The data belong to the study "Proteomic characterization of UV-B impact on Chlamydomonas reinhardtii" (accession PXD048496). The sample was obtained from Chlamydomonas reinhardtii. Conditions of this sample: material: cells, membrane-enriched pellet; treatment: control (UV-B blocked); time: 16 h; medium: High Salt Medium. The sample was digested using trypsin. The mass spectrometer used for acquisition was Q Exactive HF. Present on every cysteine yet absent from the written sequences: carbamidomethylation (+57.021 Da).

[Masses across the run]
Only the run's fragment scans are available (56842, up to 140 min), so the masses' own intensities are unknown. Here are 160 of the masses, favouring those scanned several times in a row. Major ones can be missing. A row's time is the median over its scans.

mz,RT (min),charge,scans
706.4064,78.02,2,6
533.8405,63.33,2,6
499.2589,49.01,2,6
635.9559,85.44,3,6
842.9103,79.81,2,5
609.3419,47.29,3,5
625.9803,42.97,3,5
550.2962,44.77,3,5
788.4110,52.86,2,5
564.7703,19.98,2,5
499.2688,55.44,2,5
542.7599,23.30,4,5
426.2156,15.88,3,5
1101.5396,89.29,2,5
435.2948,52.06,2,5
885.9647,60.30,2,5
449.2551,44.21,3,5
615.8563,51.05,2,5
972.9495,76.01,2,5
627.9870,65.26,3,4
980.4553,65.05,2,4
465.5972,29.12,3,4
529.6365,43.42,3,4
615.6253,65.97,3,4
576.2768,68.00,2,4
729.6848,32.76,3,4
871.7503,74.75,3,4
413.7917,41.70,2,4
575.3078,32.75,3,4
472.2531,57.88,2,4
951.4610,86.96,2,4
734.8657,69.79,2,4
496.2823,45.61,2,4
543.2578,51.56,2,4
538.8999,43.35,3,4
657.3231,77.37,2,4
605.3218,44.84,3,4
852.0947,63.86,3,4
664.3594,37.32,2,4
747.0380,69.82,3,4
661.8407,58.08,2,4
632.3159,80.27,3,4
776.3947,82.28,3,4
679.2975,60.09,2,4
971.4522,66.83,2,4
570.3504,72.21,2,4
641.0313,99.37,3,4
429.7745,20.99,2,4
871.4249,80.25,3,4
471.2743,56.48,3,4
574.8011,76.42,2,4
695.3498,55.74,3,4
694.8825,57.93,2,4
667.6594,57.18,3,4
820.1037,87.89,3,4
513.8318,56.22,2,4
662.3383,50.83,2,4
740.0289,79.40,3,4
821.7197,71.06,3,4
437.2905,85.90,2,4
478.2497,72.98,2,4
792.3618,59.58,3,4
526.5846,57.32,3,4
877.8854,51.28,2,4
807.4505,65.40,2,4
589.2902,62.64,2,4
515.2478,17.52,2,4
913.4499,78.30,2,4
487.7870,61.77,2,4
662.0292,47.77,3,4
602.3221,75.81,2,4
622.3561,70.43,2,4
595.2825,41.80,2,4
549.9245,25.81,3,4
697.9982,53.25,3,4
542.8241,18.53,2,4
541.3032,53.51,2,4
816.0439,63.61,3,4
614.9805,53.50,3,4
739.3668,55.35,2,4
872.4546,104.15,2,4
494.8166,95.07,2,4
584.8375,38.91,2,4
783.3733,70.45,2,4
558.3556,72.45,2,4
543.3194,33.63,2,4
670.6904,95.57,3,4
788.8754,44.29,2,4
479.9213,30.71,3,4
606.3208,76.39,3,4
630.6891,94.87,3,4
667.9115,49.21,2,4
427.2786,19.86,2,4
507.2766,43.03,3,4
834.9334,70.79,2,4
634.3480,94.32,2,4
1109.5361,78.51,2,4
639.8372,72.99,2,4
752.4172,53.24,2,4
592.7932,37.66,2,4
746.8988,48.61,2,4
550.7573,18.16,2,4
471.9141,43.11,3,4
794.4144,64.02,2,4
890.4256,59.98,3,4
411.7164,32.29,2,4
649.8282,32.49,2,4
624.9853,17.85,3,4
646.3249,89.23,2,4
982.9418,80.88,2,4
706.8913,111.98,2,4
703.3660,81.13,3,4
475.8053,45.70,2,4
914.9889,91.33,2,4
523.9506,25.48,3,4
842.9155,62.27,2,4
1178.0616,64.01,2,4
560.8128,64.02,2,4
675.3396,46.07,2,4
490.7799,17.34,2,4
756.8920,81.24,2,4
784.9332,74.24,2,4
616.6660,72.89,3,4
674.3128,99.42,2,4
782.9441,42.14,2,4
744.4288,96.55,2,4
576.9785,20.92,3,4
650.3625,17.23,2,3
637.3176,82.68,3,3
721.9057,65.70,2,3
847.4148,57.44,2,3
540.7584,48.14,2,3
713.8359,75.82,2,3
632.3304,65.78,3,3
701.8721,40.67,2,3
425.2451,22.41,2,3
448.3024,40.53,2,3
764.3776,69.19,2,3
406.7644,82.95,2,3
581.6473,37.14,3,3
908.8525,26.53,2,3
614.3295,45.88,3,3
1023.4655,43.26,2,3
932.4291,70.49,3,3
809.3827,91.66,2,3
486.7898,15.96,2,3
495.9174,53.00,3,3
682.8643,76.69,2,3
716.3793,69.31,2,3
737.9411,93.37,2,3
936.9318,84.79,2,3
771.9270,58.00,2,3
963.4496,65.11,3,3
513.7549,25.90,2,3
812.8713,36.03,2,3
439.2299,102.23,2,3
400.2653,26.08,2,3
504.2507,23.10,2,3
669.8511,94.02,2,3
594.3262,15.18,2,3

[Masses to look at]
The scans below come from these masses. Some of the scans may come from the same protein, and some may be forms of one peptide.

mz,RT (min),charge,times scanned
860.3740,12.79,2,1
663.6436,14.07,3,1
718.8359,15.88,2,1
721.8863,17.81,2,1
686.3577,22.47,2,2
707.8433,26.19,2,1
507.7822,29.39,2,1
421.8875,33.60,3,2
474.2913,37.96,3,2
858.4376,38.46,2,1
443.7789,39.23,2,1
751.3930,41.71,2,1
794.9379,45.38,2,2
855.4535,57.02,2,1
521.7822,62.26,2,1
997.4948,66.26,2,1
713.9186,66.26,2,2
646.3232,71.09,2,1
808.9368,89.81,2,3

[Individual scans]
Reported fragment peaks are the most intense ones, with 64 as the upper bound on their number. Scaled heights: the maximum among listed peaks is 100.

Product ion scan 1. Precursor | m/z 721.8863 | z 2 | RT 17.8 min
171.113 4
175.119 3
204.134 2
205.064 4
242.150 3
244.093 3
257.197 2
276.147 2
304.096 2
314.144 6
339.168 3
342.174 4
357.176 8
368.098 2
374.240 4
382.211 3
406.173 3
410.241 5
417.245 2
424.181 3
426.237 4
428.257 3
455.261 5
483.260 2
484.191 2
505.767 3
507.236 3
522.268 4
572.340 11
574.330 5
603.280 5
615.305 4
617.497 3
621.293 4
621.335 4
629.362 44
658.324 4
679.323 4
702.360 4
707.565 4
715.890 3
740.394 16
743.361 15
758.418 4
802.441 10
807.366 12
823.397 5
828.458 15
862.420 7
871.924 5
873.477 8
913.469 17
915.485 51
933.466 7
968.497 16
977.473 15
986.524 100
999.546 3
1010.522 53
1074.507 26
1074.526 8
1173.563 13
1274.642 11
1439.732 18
Marked peaks: no assignments
Likeliest peptide: not identified
Some peaks fit a peptide that may have been co-isolated: LGANVASAQGPTGLGK, 2+, precursor 720.89. Ions: b2 171.113 | y2 204.134 | b3 242.150 | y4 374.240 | b5 455.261 | y6 572.340 | y7 629.362 | y9 828.458 | y10 915.485 | y11 986.524

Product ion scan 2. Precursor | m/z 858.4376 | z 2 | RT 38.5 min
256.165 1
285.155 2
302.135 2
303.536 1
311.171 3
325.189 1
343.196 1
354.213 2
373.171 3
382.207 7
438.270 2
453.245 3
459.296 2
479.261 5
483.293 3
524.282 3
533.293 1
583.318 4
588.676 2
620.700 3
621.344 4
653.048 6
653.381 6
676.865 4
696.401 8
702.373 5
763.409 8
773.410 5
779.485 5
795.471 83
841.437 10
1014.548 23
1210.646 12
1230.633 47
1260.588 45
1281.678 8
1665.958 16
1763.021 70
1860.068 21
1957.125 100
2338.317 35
Marked peaks: b3 302.135 | b4 373.171 | y4 459.296 | y7 702.373 | y8 773.410 | y10 1014.548 | y12 1230.633
Likeliest peptide: TEAALTDLQAGADAQLK - 80%
Source protein: Uncharacterized protein (CHLRE_10g444800v5, A8IHW6), if the peptide is right

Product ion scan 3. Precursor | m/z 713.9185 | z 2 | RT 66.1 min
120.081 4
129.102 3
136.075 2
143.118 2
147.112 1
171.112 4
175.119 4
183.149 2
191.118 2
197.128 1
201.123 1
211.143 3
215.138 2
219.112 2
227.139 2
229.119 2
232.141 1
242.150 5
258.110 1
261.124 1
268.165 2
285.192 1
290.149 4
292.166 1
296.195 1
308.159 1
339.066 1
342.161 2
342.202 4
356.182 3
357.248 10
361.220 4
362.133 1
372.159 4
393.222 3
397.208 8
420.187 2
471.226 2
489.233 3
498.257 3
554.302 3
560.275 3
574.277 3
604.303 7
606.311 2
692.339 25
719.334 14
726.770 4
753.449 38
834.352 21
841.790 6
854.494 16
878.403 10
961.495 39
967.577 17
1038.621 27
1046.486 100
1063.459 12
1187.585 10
Marked peaks: imm F 120.081 | y1-18 129.102 | a2 143.118 | y1 147.112 | b2 171.112 | b3 242.150 | internal PGL 268.165 | internal AFA 290.149 | y3 357.248 | internal PGLE 397.208 | y7 753.449 | y8 854.494 | y9 967.577 | y10 1038.621
Likeliest peptide: AVAFALTPGLEPIK - 99%
Source protein: AAA+ ATPase domain-containing protein (CHLRE_03g201100v5, A0A2K3DZD9)

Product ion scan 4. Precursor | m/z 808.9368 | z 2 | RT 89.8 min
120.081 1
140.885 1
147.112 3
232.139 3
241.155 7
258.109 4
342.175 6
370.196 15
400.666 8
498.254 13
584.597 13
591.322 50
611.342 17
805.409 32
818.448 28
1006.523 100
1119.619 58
Marked peaks: y2 232.139 | b2 241.155 | internal EQ 258.109 | b3 370.196 | b4 498.254 | y5 591.322 | b5 611.342 | y7 818.448 | y9 1006.523 | y10 1119.619
Likeliest peptide: [Formyl]-VLEQLTSQVPVYGR - 90%
Source protein: Large ribosomal subunit protein uL5 (RPL11, P50881)

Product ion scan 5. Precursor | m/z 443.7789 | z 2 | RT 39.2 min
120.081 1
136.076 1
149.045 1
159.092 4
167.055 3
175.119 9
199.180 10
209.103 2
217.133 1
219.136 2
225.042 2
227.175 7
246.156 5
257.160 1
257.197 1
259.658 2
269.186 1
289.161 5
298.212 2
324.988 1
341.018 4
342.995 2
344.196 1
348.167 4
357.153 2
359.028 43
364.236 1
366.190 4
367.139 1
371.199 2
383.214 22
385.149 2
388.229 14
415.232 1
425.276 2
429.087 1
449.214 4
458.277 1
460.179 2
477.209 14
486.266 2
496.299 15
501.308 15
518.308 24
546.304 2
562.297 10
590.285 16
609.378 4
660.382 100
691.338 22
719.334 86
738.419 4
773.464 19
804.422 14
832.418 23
Marked peaks: imm F 120.081 | y1 175.119 | a2 199.180 | b2 227.175 | y2-17 257.160 | y4^2+ 259.658 | b3 298.212 | internal PFV 344.196 | internal APFV 415.232 | y4 518.308 | y6 660.382 | y7 773.464
Likeliest peptide: LLAAPFVR - 95%
Source protein: Methanethiol oxidase (CHLRE_13g585000v5, A0A2K3D0M7)

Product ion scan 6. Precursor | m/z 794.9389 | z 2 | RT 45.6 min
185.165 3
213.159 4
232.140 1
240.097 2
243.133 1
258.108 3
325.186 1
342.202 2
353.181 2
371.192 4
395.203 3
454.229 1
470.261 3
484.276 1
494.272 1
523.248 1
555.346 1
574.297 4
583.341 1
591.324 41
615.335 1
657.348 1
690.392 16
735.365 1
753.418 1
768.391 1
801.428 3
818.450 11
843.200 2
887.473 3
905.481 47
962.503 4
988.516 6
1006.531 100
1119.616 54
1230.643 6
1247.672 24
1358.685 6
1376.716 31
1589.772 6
Against scan 4, the neutral mass is about 28.00 Da lighter. The peaks in common include that scan's y2, y5, y7, y9 and y10. Shifted by that mass: scan 4's b2 to 213.159, b3 to 342.202, b4 to 470.261, b5 to 583.341.
Marked peaks: a2 185.165 | b2 213.159 | y2 232.140 | internal EQ-18 240.097 | internal LE 243.133 | internal EQ 258.108 | internal QVP 325.186 | b3 342.202 | internal LEQ-18 353.181 | internal LEQ 371.192 | y3 395.203 | b4 470.261 | internal LEQL 484.276 | y4 494.272 | a5 555.346 | y5-17 574.297 | b5 583.341 | y5 591.324 | y11-18^2+ 615.335 | y6 690.392 | b7-18 753.418 | y7-17 801.428 | y7 818.450 | y8-18 887.473 | y8 905.481 | y9-18 988.516 | y9 1006.531 | y10 1119.616 | y11-17 1230.643 | y11 1247.672 | y12 1376.716
Likeliest peptide: VLEQLTSQVPVYGR - 99%
Source protein: Large ribosomal subunit protein uL5 (RPL11, P50881)

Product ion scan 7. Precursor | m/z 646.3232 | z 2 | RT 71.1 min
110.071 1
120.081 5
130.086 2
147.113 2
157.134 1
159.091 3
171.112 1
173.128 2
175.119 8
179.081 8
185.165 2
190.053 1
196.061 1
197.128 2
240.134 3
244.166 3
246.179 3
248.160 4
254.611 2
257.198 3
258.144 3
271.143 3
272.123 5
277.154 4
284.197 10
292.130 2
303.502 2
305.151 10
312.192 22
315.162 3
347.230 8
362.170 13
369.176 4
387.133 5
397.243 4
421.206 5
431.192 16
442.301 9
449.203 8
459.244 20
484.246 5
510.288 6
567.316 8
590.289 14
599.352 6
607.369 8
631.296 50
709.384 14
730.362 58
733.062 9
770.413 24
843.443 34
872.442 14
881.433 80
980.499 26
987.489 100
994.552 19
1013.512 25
Marked peaks: imm H 110.071 | imm F 120.081 | internal IG 171.112 | y1 175.119 | internal IGS-18 240.134 | internal IGS 258.144 | internal VGD 272.123 | a2 277.154 | b2 305.151 | b3 362.170 | a4 421.206 | b4-18 431.192 | b4 449.203 | y3 459.244 | y5 631.296 | y6 730.362 | y7 843.443 | y9 987.489
Likeliest peptide: [Formyl]-YIGSLVGDFHR - 85%
Source protein: fructose-bisphosphatase (CHLRE_12g510650v5, A8IKQ0)

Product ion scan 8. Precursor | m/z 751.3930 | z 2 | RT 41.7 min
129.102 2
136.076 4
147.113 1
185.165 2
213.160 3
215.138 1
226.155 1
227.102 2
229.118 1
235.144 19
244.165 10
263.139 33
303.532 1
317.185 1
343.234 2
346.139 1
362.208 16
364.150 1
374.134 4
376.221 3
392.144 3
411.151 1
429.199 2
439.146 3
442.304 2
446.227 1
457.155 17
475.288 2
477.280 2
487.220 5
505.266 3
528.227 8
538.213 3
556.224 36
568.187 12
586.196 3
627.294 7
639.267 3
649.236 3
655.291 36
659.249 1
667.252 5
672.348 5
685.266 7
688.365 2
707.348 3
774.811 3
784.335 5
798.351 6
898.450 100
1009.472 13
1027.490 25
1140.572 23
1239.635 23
Marked peaks: y1-18 129.102 | imm Y 136.076 | y1 147.113 | internal VL-28 185.165 | internal VL 213.160 | y2-18 226.155 | internal EP 227.102 | a2 235.144 | y2 244.165 | b2 263.139 | y3 343.234 | b3 362.208 | internal YVL 376.221 | internal DDVV 429.199 | y4 442.304 | internal PEDD 457.155 | b4 475.288 | internal YVLE 505.266 | internal PEDDV 556.224 | internal PEDDVV 655.291 | y6 672.348 | y8 898.450 | y9-18 1009.472 | y9 1027.490 | y10 1140.572 | y11 1239.635
Likeliest peptide: VYVLEPEDDVVPK - 99%
Source protein: Chloroplast nucleosome assembly protein-like (cnapl, A2BCY1)

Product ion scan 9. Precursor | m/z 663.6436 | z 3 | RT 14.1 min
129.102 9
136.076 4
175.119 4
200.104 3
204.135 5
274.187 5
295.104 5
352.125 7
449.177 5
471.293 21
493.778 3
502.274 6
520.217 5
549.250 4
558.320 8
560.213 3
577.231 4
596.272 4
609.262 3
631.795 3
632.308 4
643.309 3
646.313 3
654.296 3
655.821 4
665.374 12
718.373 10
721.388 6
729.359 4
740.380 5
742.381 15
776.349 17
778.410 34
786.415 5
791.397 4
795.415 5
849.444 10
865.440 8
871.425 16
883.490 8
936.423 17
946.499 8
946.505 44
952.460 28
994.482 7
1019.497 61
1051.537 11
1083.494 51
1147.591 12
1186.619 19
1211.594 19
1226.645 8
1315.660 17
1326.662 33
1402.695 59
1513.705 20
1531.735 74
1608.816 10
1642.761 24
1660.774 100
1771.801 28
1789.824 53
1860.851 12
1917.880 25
Marked peaks: y1 175.119 | b3 200.104 | y2 274.187 | y8^2+ 493.778 | y10 1186.619 | y11 1315.660 | y12 1402.695 | y13 1531.735 | y14-18 1642.761 | y14 1660.774 | y15-18 1771.801 | y15 1789.824 | y16 1860.851 | y17 1917.880
Likeliest peptide: AGAEEESEAEQAERVEVR - 99%
Source protein: PUA domain-containing protein (CHLRE_16g649400v5, A0A2K3CSS2)

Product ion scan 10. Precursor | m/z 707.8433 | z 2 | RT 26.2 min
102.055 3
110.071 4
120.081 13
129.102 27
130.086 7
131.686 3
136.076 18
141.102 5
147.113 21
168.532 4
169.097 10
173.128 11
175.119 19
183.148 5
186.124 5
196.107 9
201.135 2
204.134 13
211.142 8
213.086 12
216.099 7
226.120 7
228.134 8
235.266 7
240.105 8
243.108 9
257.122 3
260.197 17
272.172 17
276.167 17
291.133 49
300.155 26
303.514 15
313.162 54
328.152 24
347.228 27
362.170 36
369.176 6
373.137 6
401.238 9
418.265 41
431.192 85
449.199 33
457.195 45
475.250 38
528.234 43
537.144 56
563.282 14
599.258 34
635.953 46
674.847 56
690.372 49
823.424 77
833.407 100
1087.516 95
Marked peaks: imm E 102.055 | y1-18 129.102 | y1-17 130.086 | y1 147.113 | y2-18 186.124 | y2 204.134 | internal AAN 257.122 | a3 300.155 | b3 328.152 | b4 457.195 | y5 475.250 | b5 528.234 | b6 599.258 | y11 1087.516
Likeliest peptide: [Formyl]-EGLEAANQVAAEGK - 90%
Source protein: Uncharacterized protein (CHLRE_10g444800v5, A8IHW6)

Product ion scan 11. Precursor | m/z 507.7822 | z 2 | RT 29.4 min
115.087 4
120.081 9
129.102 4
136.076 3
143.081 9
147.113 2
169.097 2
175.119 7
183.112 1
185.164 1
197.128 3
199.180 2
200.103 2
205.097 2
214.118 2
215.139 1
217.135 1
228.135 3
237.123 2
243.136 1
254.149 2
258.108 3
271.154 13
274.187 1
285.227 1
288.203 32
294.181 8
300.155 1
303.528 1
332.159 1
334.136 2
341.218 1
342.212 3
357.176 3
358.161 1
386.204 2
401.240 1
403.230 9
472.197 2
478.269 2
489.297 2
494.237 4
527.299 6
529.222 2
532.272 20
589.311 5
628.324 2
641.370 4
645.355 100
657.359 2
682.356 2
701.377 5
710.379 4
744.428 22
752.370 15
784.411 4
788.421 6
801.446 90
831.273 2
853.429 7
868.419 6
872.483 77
Marked peaks: a2 115.087 | b2 143.081 | y1 175.119 | internal AAG 200.103 | b3 214.118 | internal LE-28 215.139 | internal AGV 228.135 | internal LE 243.136 | y2 288.203 | internal AGVL 341.218 | internal LED 358.161 | y3-17 386.204 | y3 403.230 | y4 532.272 | y5-17 628.324 | y5 645.355 | y6 744.428 | y7 801.446 | y8 872.483
Likeliest peptide: AAAGVLEDLR - 99%
Source protein: Uncharacterized protein (CHLRE_10g444800v5, A8IHW6)

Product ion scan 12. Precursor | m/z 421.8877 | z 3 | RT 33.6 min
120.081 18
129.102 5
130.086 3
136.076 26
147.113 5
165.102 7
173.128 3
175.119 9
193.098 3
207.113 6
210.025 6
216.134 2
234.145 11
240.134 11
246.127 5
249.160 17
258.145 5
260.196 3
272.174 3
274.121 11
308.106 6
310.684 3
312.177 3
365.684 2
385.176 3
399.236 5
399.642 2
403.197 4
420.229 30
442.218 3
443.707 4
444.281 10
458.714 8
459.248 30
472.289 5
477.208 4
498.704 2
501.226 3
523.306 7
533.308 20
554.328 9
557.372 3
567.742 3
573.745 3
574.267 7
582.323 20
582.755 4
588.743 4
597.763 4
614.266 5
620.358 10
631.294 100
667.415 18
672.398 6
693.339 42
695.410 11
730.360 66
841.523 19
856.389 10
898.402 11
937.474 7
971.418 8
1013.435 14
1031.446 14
Compared with scan 7, this peptide measures about 27.99 Da lighter. Shared peaks include that scan's y1, y3, y5 and y6.
Marked peaks: imm F 120.081 | imm Y 136.076 | y1 175.119 | internal IGS-18 240.134 | a2 249.160 | internal IGS 258.145 | y2 312.177 | y6^2+ 365.684 | b4-18 403.197 | y3-17 442.218 | y3 459.248 | y4 574.267 | y5-17 614.266 | y5 631.294 | y6 730.360
Likeliest peptide: YIGSLVGDFHR - 99%
Source protein: fructose-bisphosphatase (CHLRE_12g510650v5, A8IKQ0)

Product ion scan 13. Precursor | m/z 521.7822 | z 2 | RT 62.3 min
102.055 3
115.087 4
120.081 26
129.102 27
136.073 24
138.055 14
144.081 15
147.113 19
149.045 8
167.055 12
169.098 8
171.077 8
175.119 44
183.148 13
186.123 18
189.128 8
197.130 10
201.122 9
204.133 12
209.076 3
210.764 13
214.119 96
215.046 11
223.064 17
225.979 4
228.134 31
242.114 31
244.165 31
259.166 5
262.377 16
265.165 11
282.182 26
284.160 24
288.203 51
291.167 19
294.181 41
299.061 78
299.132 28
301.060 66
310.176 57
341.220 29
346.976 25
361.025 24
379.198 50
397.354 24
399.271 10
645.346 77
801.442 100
Compared with scan 11, the neutral mass is about 28.00 Da heavier. Shared peaks include scan 11's y1, y2 and y7. Moved by the same mass: scan 11's b2 to 171.077, b3 to 242.114.
Marked peaks: imm E 102.055 | b2 171.077 | y1 175.119 | a3 214.119 | internal AGV 228.134 | b3 242.114 | y2 288.203 | b4 299.132 | internal AGVL 341.220 | y7 801.442
Likeliest peptide: [Formyl]-AAAGVLEDLR - 85%
Source protein: Uncharacterized protein (CHLRE_10g444800v5, A8IHW6)

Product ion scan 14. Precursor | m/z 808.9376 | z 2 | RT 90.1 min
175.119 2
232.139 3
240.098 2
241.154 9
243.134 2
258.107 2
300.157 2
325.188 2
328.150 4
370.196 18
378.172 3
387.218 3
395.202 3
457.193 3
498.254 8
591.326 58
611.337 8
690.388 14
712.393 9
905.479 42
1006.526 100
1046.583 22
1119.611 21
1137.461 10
The same precursor as scan 4 and at about the same time. Recurring here: that scan's b2, b3, b4, b5, y2, y5, y9 and y10.
Marked peaks: y1 175.119 | y2 232.139 | internal EQ-18 240.098 | b2 241.154 | internal LE 243.134 | internal EQ 258.107 | internal QVP 325.188 | b3 370.196 | y3-17 378.172 | y3 395.202 | b4 498.254 | y5 591.326 | b5 611.337 | y6 690.388 | y8 905.479 | y9 1006.526 | y10 1119.611
Likeliest peptide: [Formyl]-VLEQLTSQVPVYGR - 90%
Source protein: Large ribosomal subunit protein uL5 (RPL11, P50881)

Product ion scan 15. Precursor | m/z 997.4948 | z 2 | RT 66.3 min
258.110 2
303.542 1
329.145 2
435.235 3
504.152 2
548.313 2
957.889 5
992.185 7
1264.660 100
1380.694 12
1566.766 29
Marked peaks: b3 258.110 | b4 329.145 | y3 435.235 | y4 548.313 | y11 1264.660
Likeliest peptide: AEGAVWDPASGQYILPYR picked at isotope +1 - 90%
Source protein: AAA+ ATPase domain-containing protein (CHLRE_03g201100v5, A0A2K3DZD9)

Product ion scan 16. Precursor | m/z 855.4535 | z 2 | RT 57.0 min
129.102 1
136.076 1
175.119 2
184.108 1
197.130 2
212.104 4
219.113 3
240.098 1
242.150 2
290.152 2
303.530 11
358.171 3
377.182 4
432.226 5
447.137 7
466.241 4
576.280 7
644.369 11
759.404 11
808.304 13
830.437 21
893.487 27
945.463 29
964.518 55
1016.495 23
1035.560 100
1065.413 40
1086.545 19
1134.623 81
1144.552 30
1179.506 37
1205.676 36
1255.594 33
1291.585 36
Marked peaks: imm Y 136.076 | y1 175.119 | b2 219.113 | internal AVA 242.150 | b3 290.152 | internal AASQ 358.171 | b4 377.182 | y4 466.241 | b6 576.280 | y9 893.487 | y10 964.518 | y11 1035.560 | y12 1134.623 | y13 1205.676
Likeliest peptide: FAASQAVAAGSVALGYAR - 99%
Source protein: Uncharacterized protein (CHLRE_10g444800v5, A8IHW6)
Probably co-isolated: RYDEEDEQLLQQADADVLQER, 3+, precursor 855.07. Ions: y5 644.369 | y6 759.404 | y7 830.437 | y8 945.463 | b8 1065.413 | b10 1291.585

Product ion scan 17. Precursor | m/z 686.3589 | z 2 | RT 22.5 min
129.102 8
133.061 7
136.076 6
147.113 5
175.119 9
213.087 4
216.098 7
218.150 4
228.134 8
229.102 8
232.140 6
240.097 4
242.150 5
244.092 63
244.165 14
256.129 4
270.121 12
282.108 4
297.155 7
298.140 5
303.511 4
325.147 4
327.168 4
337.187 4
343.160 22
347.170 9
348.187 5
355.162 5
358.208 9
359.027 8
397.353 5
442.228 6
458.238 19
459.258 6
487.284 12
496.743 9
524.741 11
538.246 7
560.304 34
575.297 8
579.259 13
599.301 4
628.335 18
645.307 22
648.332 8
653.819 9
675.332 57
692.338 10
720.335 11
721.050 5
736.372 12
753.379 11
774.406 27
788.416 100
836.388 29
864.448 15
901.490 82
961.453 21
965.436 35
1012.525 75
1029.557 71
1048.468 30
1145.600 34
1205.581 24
Marked peaks: y1-18 129.102 | y1 147.113 | a2 216.098 | internal QV 228.134 | internal QL 242.150 | b2 244.092 | y2 244.165 | b3-18 325.147 | b3 343.160 | y3 358.208 | y4-17 442.228 | y4 459.258 | y5 560.304 | y6 675.332 | y7 788.416 | y8 901.490 | y9-17 1012.525 | y9 1029.557
Likeliest peptide: DQVQLLDTTNPK - 99%
Source protein: Methanethiol oxidase (CHLRE_13g585000v5, A0A2K3D0M7)
Probably co-isolated: NNLVGHHGYVNTVTVSPDGSLCASGGK, 4+, precursor 685.83. Ions: y4 348.187 | y6 579.259 | y7 692.338 | y9 836.388 | y11 1048.468 | b11 1205.581

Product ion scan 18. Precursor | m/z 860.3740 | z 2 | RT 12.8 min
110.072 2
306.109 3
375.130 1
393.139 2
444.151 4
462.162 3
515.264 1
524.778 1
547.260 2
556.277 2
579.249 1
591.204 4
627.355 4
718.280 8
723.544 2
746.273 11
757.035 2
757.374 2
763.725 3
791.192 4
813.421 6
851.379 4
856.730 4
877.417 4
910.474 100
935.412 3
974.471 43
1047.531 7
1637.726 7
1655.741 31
Marked peaks: imm H 110.072 | b2 306.109 | b3-18 375.130 | b3 393.139 | b4-18 462.162 | y11-18^2+ 547.260 | b5-18 591.204 | y7-64 627.355 | a6 718.280 | b6 746.273 | y9-64 813.421 | y9 877.417 | y10-64 910.474 | y10 974.471 | y11-64 1047.531
Likeliest peptide: [Formyl]-NYSSEHPGEGAM[Oxidation]AAVR - 40%
Source protein: Uncharacterized protein (CHLRE_02g095146v5, A8JEG6), if the peptide is right

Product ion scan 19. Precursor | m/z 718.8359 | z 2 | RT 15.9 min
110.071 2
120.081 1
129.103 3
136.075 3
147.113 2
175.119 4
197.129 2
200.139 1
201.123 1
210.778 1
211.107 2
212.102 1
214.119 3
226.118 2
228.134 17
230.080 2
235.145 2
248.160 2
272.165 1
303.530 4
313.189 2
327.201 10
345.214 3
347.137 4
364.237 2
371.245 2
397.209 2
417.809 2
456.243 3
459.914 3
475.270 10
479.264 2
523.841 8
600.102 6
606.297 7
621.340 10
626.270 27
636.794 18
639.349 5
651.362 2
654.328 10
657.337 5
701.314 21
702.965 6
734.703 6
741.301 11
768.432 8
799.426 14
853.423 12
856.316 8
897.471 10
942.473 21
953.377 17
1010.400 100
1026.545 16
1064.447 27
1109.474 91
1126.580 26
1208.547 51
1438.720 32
Marked peaks: no assignments
Likeliest peptide: unassigned

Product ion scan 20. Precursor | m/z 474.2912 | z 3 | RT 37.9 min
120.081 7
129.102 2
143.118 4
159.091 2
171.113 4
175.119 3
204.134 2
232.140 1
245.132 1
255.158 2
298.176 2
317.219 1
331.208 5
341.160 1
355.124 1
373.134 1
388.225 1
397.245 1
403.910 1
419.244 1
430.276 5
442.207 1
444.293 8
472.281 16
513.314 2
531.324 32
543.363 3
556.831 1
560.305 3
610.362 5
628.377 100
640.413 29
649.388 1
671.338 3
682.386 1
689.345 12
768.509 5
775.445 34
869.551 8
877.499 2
Marked peaks: a2 143.118 | b2 171.113 | y1 175.119 | y2 232.140 | y3 331.208 | y4 430.276 | y5 543.363 | y6 640.413 | y7 768.509
Likeliest peptide: VAASRPAKPLVVGR - 90%
Source protein: Chloroplast nucleosome assembly protein-like (cnapl, A2BCY1)

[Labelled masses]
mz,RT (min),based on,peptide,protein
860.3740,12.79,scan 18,[Formyl]-NYSSEHPGEGAM[Oxidation]AAVR (only a guess),"Uncharacterized protein (A8JEG6), if the peptide is right"
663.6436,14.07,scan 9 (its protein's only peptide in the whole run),AGAEEESEAEQAERVEVR,PUA domain-containing protein (A0A2K3CSS2) (rests on one peptide)
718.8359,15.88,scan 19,unlabelled,-
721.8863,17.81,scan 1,unlabelled,-
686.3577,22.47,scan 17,DQVQLLDTTNPK,Methanethiol oxidase (A0A2K3D0M7)
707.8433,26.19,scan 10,[Formyl]-EGLEAANQVAAEGK,Uncharacterized protein (A8IHW6)
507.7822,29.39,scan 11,AAAGVLEDLR,Uncharacterized protein (A8IHW6)
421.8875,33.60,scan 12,YIGSLVGDFHR,fructose-bisphosphatase (A8IKQ0)
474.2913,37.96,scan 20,VAASRPAKPLVVGR,cnapl
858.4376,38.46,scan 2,TEAALTDLQAGADAQLK (uncertain),"Uncharacterized protein (A8IHW6), if the peptide is right"
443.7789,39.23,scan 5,LLAAPFVR,Methanethiol oxidase (A0A2K3D0M7)
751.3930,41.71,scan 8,VYVLEPEDDVVPK,cnapl
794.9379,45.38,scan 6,VLEQLTSQVPVYGR,RPL11
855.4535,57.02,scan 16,FAASQAVAAGSVALGYAR,Uncharacterized protein (A8IHW6)
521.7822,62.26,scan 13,[Formyl]-AAAGVLEDLR,Uncharacterized protein (A8IHW6)
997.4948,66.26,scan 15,AEGAVWDPASGQYILPYR picked at isotope +1,AAA+ ATPase domain-containing protein (A0A2K3DZD9)
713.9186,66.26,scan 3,AVAFALTPGLEPIK,AAA+ ATPase domain-containing protein (A0A2K3DZD9)
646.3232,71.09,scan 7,[Formyl]-YIGSLVGDFHR,fructose-bisphosphatase (A8IKQ0)
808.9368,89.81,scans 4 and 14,[Formyl]-VLEQLTSQVPVYGR,RPL11

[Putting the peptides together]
- Scans 3 and 15: 2 peptides of AAA+ ATPase domain-containing protein (CHLRE_03g201100v5, A0A2K3DZD9). These scans cover residues 312-329 and 725-738 of its 1178 residues.
- Scans 5 and 17: 2 peptides of Methanethiol oxidase (CHLRE_13g585000v5, A0A2K3D0M7). These scans cover residues 318-337 of its 430 residues.
- Scans 8 and 20: 2 peptides of Chloroplast nucleosome assembly protein-like (cnapl, A2BCY1). These scans cover residues 20-33 and 219-231 of its 350 residues.
- Scans 10, 11, 13 and 16: 3 peptides of Uncharacterized protein (CHLRE_10g444800v5, A8IHW6). These scans cover residues 47-78 and 209-218 of its 259 residues. Scan 2 may belong here too.